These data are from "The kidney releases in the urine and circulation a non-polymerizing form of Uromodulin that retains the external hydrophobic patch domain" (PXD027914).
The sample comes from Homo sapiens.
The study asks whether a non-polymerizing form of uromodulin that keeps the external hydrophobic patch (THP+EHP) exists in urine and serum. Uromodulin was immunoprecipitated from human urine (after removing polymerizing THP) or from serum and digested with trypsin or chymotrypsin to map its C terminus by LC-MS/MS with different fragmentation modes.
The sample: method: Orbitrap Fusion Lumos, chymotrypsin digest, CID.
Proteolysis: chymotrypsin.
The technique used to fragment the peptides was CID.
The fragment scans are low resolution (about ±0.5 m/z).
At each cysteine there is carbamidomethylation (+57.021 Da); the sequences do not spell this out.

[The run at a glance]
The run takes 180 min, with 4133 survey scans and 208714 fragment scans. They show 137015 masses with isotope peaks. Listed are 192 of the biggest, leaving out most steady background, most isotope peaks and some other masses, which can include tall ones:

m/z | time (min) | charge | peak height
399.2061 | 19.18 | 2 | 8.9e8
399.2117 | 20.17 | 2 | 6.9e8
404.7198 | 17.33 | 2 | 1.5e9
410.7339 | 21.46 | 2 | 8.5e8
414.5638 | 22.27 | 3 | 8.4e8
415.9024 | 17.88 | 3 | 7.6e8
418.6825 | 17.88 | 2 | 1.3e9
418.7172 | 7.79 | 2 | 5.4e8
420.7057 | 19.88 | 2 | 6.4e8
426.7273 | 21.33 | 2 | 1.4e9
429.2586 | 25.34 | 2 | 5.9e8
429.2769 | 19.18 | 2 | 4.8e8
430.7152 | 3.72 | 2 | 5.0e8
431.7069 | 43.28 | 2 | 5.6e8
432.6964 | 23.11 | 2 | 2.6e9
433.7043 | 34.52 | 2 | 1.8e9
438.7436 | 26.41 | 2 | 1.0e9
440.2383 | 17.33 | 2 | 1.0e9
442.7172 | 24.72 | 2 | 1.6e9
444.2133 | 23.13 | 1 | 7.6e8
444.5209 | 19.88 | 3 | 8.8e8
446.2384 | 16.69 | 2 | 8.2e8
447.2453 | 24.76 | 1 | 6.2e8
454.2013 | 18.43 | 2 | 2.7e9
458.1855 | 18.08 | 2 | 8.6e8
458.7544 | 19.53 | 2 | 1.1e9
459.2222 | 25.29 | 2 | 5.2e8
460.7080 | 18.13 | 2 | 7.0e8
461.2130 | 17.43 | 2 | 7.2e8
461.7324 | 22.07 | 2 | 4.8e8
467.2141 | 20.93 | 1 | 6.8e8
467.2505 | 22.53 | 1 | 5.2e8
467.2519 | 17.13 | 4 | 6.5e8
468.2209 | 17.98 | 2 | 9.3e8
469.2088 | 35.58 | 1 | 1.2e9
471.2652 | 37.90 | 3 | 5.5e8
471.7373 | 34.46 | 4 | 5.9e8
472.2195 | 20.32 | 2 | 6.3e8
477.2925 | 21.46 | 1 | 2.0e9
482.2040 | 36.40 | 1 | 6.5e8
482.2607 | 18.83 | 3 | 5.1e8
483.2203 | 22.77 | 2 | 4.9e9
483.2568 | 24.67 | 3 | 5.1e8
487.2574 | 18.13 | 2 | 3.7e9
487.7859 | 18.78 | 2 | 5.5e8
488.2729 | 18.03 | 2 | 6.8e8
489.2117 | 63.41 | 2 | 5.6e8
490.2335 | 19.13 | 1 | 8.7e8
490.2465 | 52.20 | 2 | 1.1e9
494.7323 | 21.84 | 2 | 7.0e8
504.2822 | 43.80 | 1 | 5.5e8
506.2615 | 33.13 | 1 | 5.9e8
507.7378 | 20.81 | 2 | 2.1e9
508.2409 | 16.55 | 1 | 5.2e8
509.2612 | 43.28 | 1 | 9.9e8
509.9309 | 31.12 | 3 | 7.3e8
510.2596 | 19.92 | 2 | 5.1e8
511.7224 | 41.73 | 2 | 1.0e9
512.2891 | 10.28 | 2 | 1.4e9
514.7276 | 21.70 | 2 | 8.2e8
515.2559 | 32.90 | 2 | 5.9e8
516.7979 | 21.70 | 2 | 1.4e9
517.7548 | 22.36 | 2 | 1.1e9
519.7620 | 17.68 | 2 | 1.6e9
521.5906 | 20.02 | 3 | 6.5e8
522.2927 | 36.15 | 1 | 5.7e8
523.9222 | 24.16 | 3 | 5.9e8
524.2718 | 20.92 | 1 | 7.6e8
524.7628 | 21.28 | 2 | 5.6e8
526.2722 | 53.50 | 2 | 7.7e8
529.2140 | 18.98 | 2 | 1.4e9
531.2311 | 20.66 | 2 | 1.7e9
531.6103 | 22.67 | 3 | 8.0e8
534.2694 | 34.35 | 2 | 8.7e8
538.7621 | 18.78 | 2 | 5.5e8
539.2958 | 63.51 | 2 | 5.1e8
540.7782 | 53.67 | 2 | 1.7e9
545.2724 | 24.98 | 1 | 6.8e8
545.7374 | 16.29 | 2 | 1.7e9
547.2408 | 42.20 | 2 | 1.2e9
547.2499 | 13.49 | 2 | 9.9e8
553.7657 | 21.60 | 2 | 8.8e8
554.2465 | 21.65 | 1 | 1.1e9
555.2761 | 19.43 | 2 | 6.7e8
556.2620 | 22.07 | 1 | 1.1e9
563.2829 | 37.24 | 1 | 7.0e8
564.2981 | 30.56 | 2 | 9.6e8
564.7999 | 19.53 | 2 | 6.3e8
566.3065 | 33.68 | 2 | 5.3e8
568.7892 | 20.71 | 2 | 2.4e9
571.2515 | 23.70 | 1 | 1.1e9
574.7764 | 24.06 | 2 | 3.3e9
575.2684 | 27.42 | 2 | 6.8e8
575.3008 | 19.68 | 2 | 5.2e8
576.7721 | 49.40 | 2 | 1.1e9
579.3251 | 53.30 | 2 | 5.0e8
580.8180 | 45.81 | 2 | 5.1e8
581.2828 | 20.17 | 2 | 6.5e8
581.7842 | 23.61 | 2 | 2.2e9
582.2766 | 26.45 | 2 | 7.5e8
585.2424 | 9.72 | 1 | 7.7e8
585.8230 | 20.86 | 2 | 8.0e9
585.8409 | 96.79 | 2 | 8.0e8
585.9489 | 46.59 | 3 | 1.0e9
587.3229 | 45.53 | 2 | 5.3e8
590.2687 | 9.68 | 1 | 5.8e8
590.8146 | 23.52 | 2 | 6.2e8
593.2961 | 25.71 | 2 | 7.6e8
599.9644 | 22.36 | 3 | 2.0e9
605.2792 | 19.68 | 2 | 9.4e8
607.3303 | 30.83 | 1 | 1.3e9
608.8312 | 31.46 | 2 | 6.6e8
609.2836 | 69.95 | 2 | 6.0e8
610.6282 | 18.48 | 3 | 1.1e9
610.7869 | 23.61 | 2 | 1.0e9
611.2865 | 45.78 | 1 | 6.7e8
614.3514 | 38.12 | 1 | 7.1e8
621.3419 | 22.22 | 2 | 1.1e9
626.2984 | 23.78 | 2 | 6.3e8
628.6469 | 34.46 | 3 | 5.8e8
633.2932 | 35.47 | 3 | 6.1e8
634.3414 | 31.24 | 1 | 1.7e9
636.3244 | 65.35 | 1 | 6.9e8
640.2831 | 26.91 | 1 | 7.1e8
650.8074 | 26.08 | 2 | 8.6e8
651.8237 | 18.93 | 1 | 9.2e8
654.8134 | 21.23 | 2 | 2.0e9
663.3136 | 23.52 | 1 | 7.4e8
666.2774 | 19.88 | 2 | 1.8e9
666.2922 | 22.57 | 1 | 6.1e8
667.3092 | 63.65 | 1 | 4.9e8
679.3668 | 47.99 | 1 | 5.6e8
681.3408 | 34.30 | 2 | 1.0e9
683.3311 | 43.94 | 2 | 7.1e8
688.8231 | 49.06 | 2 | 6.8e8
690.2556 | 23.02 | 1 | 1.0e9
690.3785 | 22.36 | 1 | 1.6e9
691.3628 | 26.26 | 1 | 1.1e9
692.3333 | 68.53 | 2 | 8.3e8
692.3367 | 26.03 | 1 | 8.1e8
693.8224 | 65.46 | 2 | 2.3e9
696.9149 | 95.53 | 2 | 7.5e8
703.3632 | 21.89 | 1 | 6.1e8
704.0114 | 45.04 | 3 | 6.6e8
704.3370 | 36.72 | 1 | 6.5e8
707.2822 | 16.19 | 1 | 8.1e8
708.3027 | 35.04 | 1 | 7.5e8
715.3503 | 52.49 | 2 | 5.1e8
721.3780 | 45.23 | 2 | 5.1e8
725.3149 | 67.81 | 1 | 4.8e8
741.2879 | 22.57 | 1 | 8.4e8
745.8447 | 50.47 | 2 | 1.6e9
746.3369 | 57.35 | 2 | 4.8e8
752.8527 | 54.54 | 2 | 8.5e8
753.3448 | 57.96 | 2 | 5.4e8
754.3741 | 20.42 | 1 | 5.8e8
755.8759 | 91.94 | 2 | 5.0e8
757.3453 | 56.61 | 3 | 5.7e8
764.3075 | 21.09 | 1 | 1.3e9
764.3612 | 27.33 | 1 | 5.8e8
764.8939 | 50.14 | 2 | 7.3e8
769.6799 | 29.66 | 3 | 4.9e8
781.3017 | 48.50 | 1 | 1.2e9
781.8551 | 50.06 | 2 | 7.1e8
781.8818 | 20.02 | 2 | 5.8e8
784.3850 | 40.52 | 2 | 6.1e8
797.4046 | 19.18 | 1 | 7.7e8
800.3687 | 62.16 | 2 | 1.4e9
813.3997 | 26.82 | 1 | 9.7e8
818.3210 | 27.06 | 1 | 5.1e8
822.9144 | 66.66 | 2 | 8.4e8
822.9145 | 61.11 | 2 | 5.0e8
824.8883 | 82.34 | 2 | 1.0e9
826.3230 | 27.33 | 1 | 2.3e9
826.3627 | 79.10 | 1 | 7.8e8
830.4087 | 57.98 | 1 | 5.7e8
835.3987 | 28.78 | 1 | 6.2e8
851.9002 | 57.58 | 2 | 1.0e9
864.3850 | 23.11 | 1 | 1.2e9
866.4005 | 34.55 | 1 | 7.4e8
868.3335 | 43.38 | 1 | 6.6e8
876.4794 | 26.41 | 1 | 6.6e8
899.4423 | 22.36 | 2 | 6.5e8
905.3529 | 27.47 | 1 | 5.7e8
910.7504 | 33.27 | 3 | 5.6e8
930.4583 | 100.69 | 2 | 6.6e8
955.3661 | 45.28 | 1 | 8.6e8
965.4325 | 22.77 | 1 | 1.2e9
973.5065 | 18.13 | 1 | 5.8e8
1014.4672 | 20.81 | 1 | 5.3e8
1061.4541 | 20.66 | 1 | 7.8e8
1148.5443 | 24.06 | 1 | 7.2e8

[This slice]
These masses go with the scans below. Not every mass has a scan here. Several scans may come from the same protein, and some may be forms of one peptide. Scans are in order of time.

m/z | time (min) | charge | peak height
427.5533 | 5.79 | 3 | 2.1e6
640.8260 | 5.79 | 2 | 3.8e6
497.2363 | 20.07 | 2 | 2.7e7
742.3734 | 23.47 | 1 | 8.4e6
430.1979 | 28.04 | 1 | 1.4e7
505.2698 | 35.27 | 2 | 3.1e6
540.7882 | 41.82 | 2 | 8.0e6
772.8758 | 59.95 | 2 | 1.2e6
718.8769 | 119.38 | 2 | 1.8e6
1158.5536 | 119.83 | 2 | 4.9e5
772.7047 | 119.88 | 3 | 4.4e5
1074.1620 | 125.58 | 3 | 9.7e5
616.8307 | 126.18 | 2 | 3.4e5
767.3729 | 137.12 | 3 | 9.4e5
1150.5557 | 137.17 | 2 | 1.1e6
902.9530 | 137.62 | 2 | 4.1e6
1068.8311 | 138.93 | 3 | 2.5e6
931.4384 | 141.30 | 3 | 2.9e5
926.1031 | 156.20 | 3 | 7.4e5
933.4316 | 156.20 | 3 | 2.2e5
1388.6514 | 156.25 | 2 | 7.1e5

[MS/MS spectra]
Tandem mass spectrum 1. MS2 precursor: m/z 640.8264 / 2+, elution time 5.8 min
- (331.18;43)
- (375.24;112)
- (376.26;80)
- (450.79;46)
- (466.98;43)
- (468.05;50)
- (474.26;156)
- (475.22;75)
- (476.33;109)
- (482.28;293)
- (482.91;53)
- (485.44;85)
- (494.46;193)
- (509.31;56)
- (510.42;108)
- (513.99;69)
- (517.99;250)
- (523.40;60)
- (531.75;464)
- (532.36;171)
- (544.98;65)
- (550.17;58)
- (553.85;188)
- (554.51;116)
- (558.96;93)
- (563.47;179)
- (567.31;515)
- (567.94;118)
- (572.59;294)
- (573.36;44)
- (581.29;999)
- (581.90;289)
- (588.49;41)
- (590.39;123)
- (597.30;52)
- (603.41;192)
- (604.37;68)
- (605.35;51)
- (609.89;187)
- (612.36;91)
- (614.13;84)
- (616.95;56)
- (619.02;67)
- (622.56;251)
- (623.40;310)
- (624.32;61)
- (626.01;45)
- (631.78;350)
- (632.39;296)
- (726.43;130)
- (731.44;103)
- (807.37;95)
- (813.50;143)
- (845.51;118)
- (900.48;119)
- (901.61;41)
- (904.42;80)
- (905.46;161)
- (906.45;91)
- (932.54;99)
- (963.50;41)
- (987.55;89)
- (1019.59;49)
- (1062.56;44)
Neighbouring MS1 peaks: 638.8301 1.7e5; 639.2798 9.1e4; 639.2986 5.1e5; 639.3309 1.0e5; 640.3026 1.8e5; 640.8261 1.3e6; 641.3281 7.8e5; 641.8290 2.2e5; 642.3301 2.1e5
Best hit: SSSSSNKERVVT 0.99
Peak annotations: b11^2 at 581.29 | b10^2 at 531.75 | precursor-18^2 at 631.78 | y5 at 603.41 | y10^2 at 553.85 | y4 at 474.26 | y7 at 845.51 | y9^2 at 510.42 | y6 at 731.44 | y8 at 932.54 | b8 at 807.37 | y5 M+1 at 604.37 | b6 at 550.17 | y11^2 at 597.30 | y9 at 1019.59 | b10 at 1062.56 | b4-18 at 331.18 | y8^2 at 466.98 | b9 at 963.50

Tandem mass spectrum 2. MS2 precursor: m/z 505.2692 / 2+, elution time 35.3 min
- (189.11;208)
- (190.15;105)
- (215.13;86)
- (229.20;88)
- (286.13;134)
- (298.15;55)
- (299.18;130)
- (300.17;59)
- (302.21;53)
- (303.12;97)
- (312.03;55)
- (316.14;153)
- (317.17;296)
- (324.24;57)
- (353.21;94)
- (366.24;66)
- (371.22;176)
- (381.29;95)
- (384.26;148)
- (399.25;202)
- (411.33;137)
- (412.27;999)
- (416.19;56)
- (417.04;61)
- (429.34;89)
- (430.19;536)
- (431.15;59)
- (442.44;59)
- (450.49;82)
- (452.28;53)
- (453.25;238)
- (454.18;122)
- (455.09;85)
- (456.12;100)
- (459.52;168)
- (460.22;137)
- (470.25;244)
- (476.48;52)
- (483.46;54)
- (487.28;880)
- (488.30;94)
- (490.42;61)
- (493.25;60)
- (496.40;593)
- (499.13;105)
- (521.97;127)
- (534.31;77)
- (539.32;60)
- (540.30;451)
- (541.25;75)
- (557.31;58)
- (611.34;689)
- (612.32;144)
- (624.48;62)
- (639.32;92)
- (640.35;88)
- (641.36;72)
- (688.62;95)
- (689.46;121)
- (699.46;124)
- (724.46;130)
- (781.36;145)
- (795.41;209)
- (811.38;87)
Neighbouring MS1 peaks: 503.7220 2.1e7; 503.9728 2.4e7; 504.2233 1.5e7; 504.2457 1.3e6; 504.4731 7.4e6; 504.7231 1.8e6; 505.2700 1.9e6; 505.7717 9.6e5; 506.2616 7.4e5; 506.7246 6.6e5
Best hit: VDALASSHPL 0.99
Peak annotations: y6 at 611.34 | precursor-18^2 at 496.40 | y5 at 540.30 | b5 at 470.25 | y4 at 453.25 | y8 at 795.41 | b4 at 399.25 | a4 at 371.22 | b8 at 781.36 | y6 M+1 at 612.32 | b3 at 286.13 | y7 at 724.46 | b4-18 at 381.29 | y2 at 229.20 | b2 at 215.13 | y5 M+1 at 541.25 | y3 at 366.24 | b6-18 at 539.32 | b6 at 557.31 | b5-18 at 452.28

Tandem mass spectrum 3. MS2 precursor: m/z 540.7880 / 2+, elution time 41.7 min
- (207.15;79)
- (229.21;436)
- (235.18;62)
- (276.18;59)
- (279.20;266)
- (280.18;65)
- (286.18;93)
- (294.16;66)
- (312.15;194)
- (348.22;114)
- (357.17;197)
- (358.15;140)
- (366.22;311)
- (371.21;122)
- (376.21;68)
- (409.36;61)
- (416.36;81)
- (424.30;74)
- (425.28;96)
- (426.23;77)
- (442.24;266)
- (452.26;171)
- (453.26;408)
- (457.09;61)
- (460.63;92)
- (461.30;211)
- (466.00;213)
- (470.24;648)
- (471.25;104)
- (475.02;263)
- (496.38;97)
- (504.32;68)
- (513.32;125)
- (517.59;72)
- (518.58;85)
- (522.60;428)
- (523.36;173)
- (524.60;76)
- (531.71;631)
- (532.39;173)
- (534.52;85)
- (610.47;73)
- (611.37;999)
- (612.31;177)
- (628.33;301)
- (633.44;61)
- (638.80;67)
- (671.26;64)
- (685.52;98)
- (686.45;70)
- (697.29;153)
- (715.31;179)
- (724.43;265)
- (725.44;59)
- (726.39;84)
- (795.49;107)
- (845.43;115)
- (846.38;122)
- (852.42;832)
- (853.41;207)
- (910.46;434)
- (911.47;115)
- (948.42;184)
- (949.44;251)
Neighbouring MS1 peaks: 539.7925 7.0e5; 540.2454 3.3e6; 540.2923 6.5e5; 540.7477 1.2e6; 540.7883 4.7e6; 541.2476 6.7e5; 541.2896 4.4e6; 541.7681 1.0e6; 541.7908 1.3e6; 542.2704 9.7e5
Against scan 2, the neutral mass is about 71.04 Da heavier. Shared peaks include that scan's y2, y3, y4, y6, y7 and y8. Shifted by that mass: that scan's b2 to 286.18 (b3 here), b3 to 357.17 (b4 here), b4 to 470.24 (b5 here), b6 to 628.33 (b7 here), b8 to 852.42 (b9 here).
Best hit: AVDALASSHPL 0.99
Peak annotations: y6 at 611.37 | b9 at 852.42 | b5 at 470.24 | precursor-18^2 at 531.71 | y2 at 229.21 | y9 at 910.46 | y4 at 453.26 | y3 at 366.22 | b7 at 628.33 | a5 at 442.24 | y7 at 724.43 | b10 at 949.44 | b9 M+1 at 853.41 | b4 at 357.17 | b8 at 715.31 | y6 M+1 at 612.31 | b5-18 at 452.26 | b8-18 at 697.29 | a6 at 513.32 | y9 M+1 at 911.47 | y3-18 at 348.22 | y8 at 795.49 | b5 M+1 at 471.25 | b3 at 286.18 | b7-18 at 610.47 | y7 M+1 at 725.44

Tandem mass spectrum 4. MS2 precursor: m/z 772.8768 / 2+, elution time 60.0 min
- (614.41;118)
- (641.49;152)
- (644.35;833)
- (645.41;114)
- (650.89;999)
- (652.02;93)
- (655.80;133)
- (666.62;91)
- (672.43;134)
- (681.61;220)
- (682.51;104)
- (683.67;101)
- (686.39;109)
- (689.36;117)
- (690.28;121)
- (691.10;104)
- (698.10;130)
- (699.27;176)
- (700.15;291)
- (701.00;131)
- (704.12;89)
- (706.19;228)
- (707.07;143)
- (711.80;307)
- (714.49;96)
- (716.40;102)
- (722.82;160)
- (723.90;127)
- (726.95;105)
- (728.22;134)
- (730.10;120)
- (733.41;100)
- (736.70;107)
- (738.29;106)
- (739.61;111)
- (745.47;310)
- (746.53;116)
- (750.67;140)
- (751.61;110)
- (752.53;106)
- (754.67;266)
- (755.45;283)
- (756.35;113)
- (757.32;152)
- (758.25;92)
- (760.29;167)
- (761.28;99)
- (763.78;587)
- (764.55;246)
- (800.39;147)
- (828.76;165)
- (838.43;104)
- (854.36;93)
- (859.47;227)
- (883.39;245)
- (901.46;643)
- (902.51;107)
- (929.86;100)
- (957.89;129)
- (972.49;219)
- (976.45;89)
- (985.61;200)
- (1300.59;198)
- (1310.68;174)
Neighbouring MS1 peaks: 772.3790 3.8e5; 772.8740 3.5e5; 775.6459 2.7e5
Best hit: STPASEINTPAQISE 0.90
Peak annotations: y6 at 644.35 | b9 at 901.46 | precursor-18^2 at 763.78 | y7 at 745.47 | y8 at 859.47 | y9 at 972.49 | b13 at 1310.68 | b8 at 800.39 | y7 M+1 at 746.53 | y6 M+1 at 645.41 | b7 at 686.39 | b9 M+1 at 902.51

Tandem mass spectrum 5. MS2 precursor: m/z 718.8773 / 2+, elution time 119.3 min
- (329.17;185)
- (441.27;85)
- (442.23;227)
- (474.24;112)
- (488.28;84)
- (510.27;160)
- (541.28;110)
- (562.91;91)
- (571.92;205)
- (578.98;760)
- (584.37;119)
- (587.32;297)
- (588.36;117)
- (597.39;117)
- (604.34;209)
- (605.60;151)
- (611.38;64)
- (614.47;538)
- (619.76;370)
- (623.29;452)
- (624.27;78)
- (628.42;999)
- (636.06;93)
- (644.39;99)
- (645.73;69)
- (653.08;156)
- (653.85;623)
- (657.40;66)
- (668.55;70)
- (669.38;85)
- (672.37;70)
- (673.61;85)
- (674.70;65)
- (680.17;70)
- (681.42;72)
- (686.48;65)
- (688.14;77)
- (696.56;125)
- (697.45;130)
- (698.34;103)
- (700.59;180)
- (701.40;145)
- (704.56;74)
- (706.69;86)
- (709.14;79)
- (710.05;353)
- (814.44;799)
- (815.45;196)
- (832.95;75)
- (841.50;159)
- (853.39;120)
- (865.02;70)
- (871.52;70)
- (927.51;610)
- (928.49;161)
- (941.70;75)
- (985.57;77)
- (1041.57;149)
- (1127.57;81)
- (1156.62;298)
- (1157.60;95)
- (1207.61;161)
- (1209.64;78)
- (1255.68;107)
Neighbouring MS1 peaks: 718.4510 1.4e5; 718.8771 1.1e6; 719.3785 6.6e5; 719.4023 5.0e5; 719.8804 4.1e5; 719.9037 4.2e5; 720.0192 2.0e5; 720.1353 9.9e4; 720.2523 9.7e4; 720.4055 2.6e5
Best hit: NLKDLMVLNDVY 0.99
Peak annotations: b11^2 at 628.42 | b7 at 814.44 | b10^2 at 578.98 | b8 at 927.51 | y5 at 623.29 | precursor-18^2 at 710.05 | b10 at 1156.62 | b7 M+1 at 815.45 | b8 M+1 at 928.49 | y4 at 510.27 | y10^2 at 605.60 | b9 at 1041.57 | b6-18 at 697.45 | y7 at 853.39 | b5 at 584.37 | b11 at 1255.68 | b10 M+1 at 1157.60 | y10 at 1209.64 | y5 M+1 at 624.27

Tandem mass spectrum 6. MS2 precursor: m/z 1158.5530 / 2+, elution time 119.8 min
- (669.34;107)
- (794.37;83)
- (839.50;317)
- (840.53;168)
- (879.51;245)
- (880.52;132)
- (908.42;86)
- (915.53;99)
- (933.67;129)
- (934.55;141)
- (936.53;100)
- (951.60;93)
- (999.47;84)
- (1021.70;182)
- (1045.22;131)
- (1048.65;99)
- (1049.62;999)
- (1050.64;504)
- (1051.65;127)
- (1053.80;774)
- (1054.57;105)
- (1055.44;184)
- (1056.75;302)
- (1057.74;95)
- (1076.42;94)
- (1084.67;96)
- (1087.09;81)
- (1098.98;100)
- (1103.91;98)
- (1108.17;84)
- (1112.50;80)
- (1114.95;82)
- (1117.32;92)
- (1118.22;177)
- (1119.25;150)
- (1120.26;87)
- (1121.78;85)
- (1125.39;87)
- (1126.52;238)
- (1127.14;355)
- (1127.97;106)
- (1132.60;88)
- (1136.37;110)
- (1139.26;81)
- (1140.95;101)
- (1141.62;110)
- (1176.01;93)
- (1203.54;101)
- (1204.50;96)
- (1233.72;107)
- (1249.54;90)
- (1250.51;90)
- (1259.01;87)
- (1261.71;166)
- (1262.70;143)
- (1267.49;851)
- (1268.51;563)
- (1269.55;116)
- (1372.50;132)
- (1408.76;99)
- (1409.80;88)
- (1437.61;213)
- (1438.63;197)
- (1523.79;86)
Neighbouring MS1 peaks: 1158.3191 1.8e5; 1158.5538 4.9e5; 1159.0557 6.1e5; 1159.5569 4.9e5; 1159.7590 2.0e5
Best hit: PLPKSDQIGLPDFNAGAM[Oxidation]ENW 0.99
Peak annotations: b10 at 1049.62 | y11 at 1267.49 | y19^2 at 1053.80 | y11 M+1 at 1268.51 | b10 M+1 at 1050.64 | b20^2 at 1056.75 | b8 at 879.51 | y13 at 1437.61 | y13 M+1 at 1438.63 | y9 at 1055.44 | b12 at 1261.71 | b12 M+1 at 1262.70 | b8 M+1 at 880.52 | a12 at 1233.72 | b9 at 936.53 | b13 at 1408.76 | y11-17 at 1250.51 | y11-18 at 1249.54 | b13 M+1 at 1409.80 | y8 at 908.42 | y7 at 794.37

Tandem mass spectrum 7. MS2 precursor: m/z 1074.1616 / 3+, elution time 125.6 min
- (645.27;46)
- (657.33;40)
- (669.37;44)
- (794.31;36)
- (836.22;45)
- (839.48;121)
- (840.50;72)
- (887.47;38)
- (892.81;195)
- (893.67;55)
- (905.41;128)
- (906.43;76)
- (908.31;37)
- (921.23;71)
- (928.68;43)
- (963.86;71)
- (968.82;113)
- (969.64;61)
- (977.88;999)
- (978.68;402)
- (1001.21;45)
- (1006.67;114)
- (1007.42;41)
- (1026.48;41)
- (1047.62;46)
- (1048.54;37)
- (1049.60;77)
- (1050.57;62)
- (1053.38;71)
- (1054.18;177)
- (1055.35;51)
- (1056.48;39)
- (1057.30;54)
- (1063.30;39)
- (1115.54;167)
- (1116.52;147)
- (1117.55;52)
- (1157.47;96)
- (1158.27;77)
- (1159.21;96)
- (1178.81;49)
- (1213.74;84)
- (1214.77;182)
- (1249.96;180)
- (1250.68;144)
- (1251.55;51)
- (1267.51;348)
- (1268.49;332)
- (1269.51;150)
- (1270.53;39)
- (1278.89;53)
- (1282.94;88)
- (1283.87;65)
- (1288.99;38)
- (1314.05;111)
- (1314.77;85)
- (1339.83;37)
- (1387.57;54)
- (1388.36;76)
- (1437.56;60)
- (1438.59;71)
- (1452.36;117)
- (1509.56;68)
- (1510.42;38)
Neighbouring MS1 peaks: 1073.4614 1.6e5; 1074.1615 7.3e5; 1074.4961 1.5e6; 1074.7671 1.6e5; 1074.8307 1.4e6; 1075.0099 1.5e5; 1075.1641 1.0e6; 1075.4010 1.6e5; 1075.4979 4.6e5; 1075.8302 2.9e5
Compared with scan 6, the neutral mass is about 904.37 Da heavier. Shared peaks include that scan's y7, y8, y11 and y13.
Best hit: AGHYDTPYPLPKSDQIGLPDFNAGAM[Oxidation]ENW 0.98
Peak annotations: b18^2 at 977.88 | y11 at 1267.51 | y11 M+1 at 1268.49 | b16^2 at 892.81 | b23^2 at 1249.96 | b10 at 1115.54 | b10 M+1 at 1116.52 | b8 at 905.41 | b25^2 at 1314.05 | b21^2 at 1157.47 | b8 M+1 at 906.43 | y13 at 1437.56 | b6 at 645.27 | b8-18 at 887.47 | y8 at 908.31 | y7 at 794.31

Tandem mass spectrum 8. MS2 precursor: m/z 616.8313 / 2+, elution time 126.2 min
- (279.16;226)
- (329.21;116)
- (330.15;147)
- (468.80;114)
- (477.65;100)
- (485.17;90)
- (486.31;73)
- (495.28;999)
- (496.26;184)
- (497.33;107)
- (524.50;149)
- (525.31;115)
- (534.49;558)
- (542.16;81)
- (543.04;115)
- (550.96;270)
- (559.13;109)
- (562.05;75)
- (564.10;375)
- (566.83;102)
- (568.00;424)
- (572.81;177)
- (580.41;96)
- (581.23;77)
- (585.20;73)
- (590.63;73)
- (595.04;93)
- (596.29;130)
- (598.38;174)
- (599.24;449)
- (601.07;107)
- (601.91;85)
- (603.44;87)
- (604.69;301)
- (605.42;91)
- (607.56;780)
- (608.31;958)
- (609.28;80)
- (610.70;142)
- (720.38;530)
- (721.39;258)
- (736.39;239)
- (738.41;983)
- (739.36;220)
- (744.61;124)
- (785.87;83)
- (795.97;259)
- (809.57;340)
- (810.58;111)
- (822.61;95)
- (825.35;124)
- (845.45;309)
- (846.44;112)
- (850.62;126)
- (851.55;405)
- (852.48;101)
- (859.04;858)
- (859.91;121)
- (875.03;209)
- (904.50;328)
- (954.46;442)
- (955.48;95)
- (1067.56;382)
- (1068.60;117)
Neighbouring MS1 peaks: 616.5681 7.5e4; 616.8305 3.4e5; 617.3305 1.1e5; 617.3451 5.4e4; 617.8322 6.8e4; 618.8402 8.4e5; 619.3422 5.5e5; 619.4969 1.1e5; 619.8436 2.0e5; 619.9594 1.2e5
Best hit: INTPAQISELF 0.99
Peak annotations: y4 at 495.28 | b7 at 738.41 | y5 at 608.31 | precursor-18^2 at 607.56 | b7-18 at 720.38 | b9 at 954.46 | b10 at 1067.56 | y8 at 904.50 | y6 at 736.39 | y2 at 279.16 | b7 M+1 at 739.36 | y4 M+1 at 496.26 | b8 at 825.35 | b10 M+1 at 1068.60 | b3 at 329.21 | b9 M+1 at 955.48 | y5 M+1 at 609.28

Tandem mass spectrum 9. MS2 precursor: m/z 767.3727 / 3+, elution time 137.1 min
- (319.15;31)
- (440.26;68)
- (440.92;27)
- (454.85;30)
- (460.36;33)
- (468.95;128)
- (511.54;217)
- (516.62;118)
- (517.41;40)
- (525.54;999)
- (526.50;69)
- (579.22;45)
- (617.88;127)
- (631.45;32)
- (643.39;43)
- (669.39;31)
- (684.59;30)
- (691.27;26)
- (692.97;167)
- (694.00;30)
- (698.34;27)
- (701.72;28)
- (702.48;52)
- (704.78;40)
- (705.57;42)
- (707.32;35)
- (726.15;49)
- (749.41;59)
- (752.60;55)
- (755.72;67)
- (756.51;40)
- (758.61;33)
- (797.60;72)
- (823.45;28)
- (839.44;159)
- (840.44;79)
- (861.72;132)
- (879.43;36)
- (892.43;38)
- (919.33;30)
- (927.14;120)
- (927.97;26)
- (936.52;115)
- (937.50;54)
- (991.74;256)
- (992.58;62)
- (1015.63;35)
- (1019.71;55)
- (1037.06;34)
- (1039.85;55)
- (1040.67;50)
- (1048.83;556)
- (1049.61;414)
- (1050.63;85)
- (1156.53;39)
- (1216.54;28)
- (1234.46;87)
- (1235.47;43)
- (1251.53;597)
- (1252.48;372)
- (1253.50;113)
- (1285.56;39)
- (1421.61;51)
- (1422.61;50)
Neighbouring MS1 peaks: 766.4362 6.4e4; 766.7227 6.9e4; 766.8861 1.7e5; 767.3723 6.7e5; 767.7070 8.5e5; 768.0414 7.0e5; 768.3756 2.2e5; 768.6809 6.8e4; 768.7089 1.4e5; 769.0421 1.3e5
Relative to scan 6, the neutral mass is about 16.00 Da lighter. Shared peaks include scan 6's b8 and b9. Moved by the same mass, divided by the ion's charge: scan 6's b20^2 to 1048.83, y8 to 892.43, y11 to 1251.53, y13 to 1421.61.
Best hit: PLPKSDQIGLPDFNAGAMENW 0.99
Peak annotations: b10^2 at 525.54 | y11 at 1251.53 | b20^2 at 1048.83 | y11 M+1 at 1252.48 | b19^2 at 991.74 | b17^2 at 861.72 | b9^2 at 468.95 | b18^2 at 927.14 | b9 at 936.52 | y11-17 at 1234.46 | b15^2 at 797.60 | b8^2 at 440.26 | b7-17 at 749.41 | b9 M+1 at 937.50 | y13 at 1421.61 | y13 M+1 at 1422.61 | y4 at 579.22 | y11-17 M+1 at 1235.47 | y8 at 892.43 | b8 at 879.43 | y6 at 707.32 | b12^2 at 631.45 | y2 at 319.15

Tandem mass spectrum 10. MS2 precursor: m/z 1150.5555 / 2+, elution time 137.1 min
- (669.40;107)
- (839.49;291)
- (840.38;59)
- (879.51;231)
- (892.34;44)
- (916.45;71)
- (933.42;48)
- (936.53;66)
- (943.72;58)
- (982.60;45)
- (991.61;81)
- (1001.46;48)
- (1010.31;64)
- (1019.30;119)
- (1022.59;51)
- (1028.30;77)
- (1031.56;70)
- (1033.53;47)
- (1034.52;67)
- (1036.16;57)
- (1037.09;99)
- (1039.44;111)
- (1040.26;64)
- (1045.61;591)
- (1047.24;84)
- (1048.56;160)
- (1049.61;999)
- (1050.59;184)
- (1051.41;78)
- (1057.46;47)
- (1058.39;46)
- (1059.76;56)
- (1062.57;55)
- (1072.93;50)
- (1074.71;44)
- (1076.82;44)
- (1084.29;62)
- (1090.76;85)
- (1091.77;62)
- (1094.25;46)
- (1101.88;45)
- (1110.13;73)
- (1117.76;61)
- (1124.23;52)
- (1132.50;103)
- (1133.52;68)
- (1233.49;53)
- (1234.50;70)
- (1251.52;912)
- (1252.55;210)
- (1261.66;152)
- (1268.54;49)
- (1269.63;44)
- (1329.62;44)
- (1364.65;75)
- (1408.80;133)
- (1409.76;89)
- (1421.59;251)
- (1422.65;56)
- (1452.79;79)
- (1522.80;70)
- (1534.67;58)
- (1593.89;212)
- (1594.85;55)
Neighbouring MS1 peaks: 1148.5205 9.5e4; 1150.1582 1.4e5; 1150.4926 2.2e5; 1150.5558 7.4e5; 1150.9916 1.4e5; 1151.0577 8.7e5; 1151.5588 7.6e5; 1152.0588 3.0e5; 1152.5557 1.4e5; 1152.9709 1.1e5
The same neutral mass as scan 9, in a different charge state and at about the same time. Shared peaks include scan 9's b8, b9, b19^2, b20^2, y8, y11 and y13.
Best hit: PLPKSDQIGLPDFNAGAMENW 0.99
Peak annotations: b10 at 1049.61 | y11 at 1251.52 | y19^2 at 1045.61 | y13 at 1421.59 | b8 at 879.51 | b15 at 1593.89 | y11 M+1 at 1252.55 | b10 M+1 at 1050.59 | b20^2 at 1048.56 | b12 at 1261.66 | b13 at 1408.80 | y9 at 1039.44 | b13 M+1 at 1409.76 | b19^2 at 991.61 | y12 at 1364.65 | y11-17 at 1234.50 | b10-18 at 1031.56 | b14 at 1522.80 | b9 at 936.53 | y9 M+1 at 1040.26 | y14 at 1534.67 | y13 M+1 at 1422.65 | b15 M+1 at 1594.85 | y11-18 at 1233.49 | y8 at 892.34

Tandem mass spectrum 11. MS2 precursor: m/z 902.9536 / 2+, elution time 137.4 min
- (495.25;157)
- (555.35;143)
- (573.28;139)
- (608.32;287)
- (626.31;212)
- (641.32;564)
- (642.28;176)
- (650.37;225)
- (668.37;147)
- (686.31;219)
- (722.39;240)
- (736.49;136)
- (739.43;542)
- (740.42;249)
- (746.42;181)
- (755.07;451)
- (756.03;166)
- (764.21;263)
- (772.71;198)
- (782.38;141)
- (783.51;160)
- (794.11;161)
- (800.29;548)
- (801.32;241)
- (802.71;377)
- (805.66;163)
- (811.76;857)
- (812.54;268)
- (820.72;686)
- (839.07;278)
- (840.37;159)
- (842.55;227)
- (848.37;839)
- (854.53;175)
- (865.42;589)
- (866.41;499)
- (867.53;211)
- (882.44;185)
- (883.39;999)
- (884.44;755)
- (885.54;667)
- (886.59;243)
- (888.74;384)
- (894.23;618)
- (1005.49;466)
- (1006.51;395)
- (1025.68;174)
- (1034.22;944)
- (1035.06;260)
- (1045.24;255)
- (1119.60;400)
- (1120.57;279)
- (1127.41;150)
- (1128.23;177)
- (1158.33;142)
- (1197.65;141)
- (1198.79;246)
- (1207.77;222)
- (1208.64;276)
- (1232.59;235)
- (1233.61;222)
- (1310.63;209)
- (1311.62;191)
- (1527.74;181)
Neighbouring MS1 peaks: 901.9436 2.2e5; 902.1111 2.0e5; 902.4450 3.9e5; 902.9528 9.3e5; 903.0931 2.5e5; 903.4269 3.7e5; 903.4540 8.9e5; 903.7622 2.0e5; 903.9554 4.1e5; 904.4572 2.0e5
Against scan 4, this peptide measures about 260.15 Da heavier. The peaks in common include that scan's b7, b8 and b13. Shifted by that mass: scan 4's y7 to 1005.49 (y9 here), y8 to 1119.60 (y10 here), y9 to 1232.59 (y11 here).
Best hit: STPASEINTPAQISELF 0.90
Peak annotations: b9-18 at 883.39 | precursor-18^2 at 894.23 | b8 at 800.29 | y9 at 1005.49 | y10 at 1119.60 | y5 at 608.32 | y10 M+1 at 1120.57 | b8 M+1 at 801.32 | y11 at 1232.59 | y11 M+1 at 1233.61 | b7 at 686.31 | b13 at 1310.63 | b13 M+1 at 1311.62 | y4 at 495.25 | b7-18 at 668.37 | b6-18 at 555.35 | b12 at 1197.65 | b8-18 at 782.38 | b6 at 573.28 | y6 at 736.49

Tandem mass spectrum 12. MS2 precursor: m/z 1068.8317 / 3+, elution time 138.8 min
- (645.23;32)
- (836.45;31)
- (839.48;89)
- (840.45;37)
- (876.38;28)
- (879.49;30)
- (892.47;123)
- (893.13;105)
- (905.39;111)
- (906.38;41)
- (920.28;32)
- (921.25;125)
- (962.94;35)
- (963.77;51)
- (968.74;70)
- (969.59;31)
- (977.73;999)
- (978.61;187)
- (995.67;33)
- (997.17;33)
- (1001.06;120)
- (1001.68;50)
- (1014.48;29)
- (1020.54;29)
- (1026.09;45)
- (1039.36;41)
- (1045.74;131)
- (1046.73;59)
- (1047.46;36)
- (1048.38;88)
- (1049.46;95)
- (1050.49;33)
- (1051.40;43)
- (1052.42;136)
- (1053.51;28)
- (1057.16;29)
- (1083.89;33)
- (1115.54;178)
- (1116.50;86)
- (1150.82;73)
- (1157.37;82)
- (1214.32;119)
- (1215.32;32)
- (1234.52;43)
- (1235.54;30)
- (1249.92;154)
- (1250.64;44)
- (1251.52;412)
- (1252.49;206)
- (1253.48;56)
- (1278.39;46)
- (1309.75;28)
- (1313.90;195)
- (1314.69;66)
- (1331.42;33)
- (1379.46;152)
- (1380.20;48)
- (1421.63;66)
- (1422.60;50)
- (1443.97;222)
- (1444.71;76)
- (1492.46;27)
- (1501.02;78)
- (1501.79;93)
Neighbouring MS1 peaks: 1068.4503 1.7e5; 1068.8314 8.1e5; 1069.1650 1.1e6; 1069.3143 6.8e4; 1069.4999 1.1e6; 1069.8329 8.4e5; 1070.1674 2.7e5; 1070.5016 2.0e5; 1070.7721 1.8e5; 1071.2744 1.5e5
Against scan 7, the neutral mass is about 15.99 Da lighter. Recurring here: scan 7's b6, b8, b10, b18^2, b21^2, b23^2 and b25^2. Shifted by that mass: scan 7's y11 to 1251.52, y13 to 1421.63.
Best hit: AGHYDTPYPLPKSDQIGLPDFNAGAMENW 0.99
Peak annotations: b18^2 at 977.73 | y11 at 1251.52 | b27^2 at 1443.97 | y11 M+1 at 1252.49 | b25^2 at 1313.90 | b10 at 1115.54 | b23^2 at 1249.92 | b26^2 at 1379.46 | y19^2 at 1045.74 | b17^2 at 921.25 | y8 or b16^2 at 892.47 | b28^3 at 1001.06 | b22^2 at 1214.32 | b8 at 905.39 | b10 M+1 at 1116.50 | b21^2 at 1157.37 | y21^2 at 1150.82 | y13 at 1421.63 | y13 M+1 at 1422.60 | y11-17 at 1234.52 | b8 M+1 at 906.38 | y9 at 1039.36 | y18^2 at 997.17 | y24^2 at 1331.42 | b6 at 645.23 | y11-17 M+1 at 1235.54

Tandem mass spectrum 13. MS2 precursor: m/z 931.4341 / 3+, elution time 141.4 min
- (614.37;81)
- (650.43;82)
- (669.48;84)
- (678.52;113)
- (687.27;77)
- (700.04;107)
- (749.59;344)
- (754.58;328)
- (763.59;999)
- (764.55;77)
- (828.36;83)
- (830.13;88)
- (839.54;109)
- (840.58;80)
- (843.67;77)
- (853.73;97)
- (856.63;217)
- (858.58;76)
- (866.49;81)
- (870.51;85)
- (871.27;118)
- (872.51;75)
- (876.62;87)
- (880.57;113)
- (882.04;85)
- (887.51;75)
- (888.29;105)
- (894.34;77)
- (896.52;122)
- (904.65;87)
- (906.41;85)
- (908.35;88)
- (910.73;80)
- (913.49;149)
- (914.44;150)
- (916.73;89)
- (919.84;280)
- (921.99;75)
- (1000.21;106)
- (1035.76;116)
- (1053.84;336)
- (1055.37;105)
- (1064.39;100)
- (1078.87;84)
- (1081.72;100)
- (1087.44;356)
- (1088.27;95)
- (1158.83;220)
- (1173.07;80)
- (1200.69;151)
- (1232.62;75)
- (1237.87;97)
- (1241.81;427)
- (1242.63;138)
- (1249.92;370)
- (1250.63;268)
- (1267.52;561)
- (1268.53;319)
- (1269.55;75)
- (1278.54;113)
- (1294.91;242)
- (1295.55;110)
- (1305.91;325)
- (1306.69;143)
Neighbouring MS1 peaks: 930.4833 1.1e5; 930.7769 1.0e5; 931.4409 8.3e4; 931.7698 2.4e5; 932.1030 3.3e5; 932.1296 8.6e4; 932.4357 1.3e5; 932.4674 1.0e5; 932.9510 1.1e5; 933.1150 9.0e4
Against scan 7, the neutral mass is about 428.18 Da lighter. Recurring here: that scan's y8 and y11. Shifted by that mass, divided by the ion's charge: that scan's b10 to 687.27 (b6 here), b16^2 to 678.52 (b12^2 here), b18^2 to 763.59 (b14^2 here), b23^2 to 1035.76 (b19^2 here).
Best hit: DTPYPLPKSDQIGLPDFNAGAM[Oxidation]ENW 0.99
Peak annotations: b14^2 at 763.59 | y11 at 1267.52 | y19^2 at 1053.84 | b14-18^2 at 754.58 | y11 M+1 at 1268.53 | b24^2 at 1294.91 | y21^2 at 1158.83 | b19^2 at 1035.76 | b12^2 at 678.52 | b18^2 at 1000.21 | y9 at 1055.37 | b20^2 at 1064.39 | b23^2 at 1237.87 | y8 at 908.35 | b22^2 at 1173.07 | b6 at 687.27 | b8-18 at 894.34

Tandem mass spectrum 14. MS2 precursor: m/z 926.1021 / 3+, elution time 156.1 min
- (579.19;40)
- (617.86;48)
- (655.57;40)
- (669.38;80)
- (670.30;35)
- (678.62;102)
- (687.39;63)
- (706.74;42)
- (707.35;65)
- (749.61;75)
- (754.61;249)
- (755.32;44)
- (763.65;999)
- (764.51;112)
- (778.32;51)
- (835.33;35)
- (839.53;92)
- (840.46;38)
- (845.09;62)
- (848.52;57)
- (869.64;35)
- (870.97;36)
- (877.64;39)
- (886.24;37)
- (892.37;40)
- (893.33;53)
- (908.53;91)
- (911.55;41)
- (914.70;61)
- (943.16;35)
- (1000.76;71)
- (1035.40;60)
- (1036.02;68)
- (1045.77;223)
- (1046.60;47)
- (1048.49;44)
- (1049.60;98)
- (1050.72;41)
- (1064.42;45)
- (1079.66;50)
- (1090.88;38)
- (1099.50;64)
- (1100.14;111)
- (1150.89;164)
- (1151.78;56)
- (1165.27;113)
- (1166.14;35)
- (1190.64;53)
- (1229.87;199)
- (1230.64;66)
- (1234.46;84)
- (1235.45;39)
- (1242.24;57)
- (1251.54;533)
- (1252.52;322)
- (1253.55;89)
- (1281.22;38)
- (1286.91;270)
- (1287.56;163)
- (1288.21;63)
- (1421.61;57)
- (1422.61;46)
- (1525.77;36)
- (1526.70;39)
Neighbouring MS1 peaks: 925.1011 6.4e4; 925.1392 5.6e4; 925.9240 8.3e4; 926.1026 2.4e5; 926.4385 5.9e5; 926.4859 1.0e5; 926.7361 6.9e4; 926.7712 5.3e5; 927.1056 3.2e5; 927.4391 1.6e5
Against scan 13, this peptide measures about 16.00 Da lighter. Recurring here: scan 13's b6, b12^2 and b14^2. Shifted by that mass, divided by the ion's charge: scan 13's b22^2 to 1165.27, b23^2 to 1229.87, b24^2 to 1286.91, y8 to 892.37, y11 to 1251.54.
Best hit: DTPYPLPKSDQIGLPDFNAGAMENW 0.99
Peak annotations: b14^2 at 763.65 | y11 at 1251.54 | y11 M+1 at 1252.52 | b24^2 at 1286.91 | b14-18^2 at 754.61 | y19^2 at 1045.77 | b23^2 at 1229.87 | y21^2 at 1150.89 | b22^2 at 1165.27 | b12^2 at 678.62 | y11-17 at 1234.46 | y6 at 707.35 | b21^2 at 1099.50 | b6 at 687.39 | y13 at 1421.61 | y7 at 778.32 | y13 M+1 at 1422.61 | y8 at 892.37 | y4 at 579.19 | b14 M+1 at 1526.70 | y11-17 M+1 at 1235.45 | b14 at 1525.77 | b17^2 at 943.16 | b16^2 at 869.64

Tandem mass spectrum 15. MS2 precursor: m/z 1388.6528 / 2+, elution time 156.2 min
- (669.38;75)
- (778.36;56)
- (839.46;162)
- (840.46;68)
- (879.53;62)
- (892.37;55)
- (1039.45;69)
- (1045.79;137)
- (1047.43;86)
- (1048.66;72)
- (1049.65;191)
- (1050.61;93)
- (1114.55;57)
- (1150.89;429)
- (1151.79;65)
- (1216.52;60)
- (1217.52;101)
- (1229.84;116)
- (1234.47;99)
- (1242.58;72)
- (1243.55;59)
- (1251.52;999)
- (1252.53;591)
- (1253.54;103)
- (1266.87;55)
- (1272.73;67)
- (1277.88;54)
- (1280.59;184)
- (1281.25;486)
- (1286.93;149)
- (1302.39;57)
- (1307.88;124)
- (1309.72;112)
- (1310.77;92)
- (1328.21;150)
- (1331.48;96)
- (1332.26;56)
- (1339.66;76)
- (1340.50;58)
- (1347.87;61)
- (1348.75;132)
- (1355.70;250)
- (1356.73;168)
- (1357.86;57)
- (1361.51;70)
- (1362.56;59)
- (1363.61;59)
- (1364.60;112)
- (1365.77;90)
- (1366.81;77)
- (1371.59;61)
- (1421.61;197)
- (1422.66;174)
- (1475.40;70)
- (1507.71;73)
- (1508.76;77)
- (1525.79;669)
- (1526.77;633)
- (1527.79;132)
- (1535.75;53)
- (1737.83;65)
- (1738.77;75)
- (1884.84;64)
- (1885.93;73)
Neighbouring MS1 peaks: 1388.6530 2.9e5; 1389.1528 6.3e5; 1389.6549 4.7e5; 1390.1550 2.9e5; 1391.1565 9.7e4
The same neutral mass as scan 14, in a different charge state and at about the same time. Recurring here: scan 14's b14, b23^2, y7, y8, y11, y13, y19^2 and y21^2.
Best hit: DTPYPLPKSDQIGLPDFNAGAMENW 0.99
Peak annotations: y11 at 1251.52 | b14 at 1525.79 | b14 M+1 at 1526.77 | y11 M+1 at 1252.53 | y21^2 at 1150.89 | b12 at 1355.70 | y13 at 1421.61 | y23^2 at 1280.59 | y13 M+1 at 1422.66 | b12 M+1 at 1356.73 | y19^2 at 1045.79 | b23^2 at 1229.84 | y12 at 1364.60 | y11-17 at 1234.47 | y24^2 at 1331.48 | y12 M+1 at 1365.77 | b14-17 at 1508.76 | b16 M+1 at 1738.77 | b6-18 at 669.38 | b17 M+1 at 1885.93 | b14-18 at 1507.71 | b11 at 1242.58 | y9 at 1039.45 | b16 at 1737.83 | b17 at 1884.84 | b11 M+1 at 1243.55 | b10 at 1114.55 | y7 at 778.36 | y8 at 892.37

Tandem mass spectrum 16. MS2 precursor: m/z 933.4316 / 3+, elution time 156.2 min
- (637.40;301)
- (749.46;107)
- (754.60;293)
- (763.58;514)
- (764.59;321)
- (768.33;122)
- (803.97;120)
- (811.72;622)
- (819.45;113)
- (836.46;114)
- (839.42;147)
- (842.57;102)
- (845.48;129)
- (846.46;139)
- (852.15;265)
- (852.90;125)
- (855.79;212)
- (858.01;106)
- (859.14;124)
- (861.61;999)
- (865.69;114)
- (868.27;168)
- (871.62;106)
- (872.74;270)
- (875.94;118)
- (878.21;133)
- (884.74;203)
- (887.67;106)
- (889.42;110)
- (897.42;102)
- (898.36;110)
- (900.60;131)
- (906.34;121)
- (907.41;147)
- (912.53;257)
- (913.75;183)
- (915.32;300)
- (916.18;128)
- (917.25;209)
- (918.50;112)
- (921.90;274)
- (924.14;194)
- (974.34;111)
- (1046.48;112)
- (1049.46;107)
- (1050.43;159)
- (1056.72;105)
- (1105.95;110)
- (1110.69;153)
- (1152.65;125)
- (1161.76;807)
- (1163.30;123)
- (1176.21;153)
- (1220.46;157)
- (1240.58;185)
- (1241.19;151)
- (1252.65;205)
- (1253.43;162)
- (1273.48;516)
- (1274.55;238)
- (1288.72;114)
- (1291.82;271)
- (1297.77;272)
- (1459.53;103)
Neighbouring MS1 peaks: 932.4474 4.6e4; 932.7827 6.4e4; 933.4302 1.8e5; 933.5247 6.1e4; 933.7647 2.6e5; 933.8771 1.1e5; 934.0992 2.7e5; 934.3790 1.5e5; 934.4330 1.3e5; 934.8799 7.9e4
Best hit: DTPYPLPKSDQIGLPDFNAGAMENW + a sodium ion in place of a proton (+21.982 Da) (site open) 0.40
Peak annotations: y21^2 at 1161.76 | b15^2 at 811.72 | y11 at 1273.48 | b14^2 at 763.58 | b24^2 at 1297.77 | y23^2 at 1291.82 | b8 at 912.53 | y11 M+1 at 1274.55 | b23^2 at 1240.58 | b21^2 at 1110.69 | b22^2 or y10 at 1176.21 | b19^2 at 1046.48 | y19^2 at 1056.72

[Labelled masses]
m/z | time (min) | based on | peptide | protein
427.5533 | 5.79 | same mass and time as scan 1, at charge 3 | SSSSSNKERVVT | ANPEP
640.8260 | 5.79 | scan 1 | SSSSSNKERVVT | ANPEP
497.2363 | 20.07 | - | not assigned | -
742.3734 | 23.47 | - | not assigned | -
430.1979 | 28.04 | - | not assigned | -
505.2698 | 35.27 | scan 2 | VDALASSHPL | ANPEP
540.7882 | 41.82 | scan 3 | AVDALASSHPL | ANPEP
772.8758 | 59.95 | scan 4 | STPASEINTPAQISE | ANPEP
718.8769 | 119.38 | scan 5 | NLKDLMVLNDVY | ANPEP
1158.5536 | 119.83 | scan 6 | PLPKSDQIGLPDFNAGAM[Oxidation]ENW | ANPEP
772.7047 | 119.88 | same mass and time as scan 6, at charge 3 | PLPKSDQIGLPDFNAGAM[Oxidation]ENW | ANPEP
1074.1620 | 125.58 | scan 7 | AGHYDTPYPLPKSDQIGLPDFNAGAM[Oxidation]ENW | ANPEP
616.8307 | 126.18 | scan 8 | INTPAQISELF | ANPEP
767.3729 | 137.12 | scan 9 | PLPKSDQIGLPDFNAGAMENW | ANPEP
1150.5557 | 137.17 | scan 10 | PLPKSDQIGLPDFNAGAMENW | ANPEP
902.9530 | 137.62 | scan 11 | STPASEINTPAQISELF | ANPEP
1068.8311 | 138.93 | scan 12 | AGHYDTPYPLPKSDQIGLPDFNAGAMENW | ANPEP
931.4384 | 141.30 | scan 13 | DTPYPLPKSDQIGLPDFNAGAM[Oxidation]ENW | ANPEP
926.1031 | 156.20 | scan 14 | DTPYPLPKSDQIGLPDFNAGAMENW | ANPEP
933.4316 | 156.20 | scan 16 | DTPYPLPKSDQIGLPDFNAGAMENW plus a sodium ion in place of a proton (+21.982 Da), site not determined (only a guess) | ANPEP, if the peptide is right
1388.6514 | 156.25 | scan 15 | DTPYPLPKSDQIGLPDFNAGAMENW | ANPEP

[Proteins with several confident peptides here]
- Scans 1, 2, 3, 4, 5, 6, 7, 8, 9, 10, 11, 12, 13, 14 and 15: 10 peptides of Aminopeptidase N (ANPEP, P15144). These scans cover residues 329-357, 373-384, 430-441 and 445-472 of its 967 residues. Scan 16 may belong here too.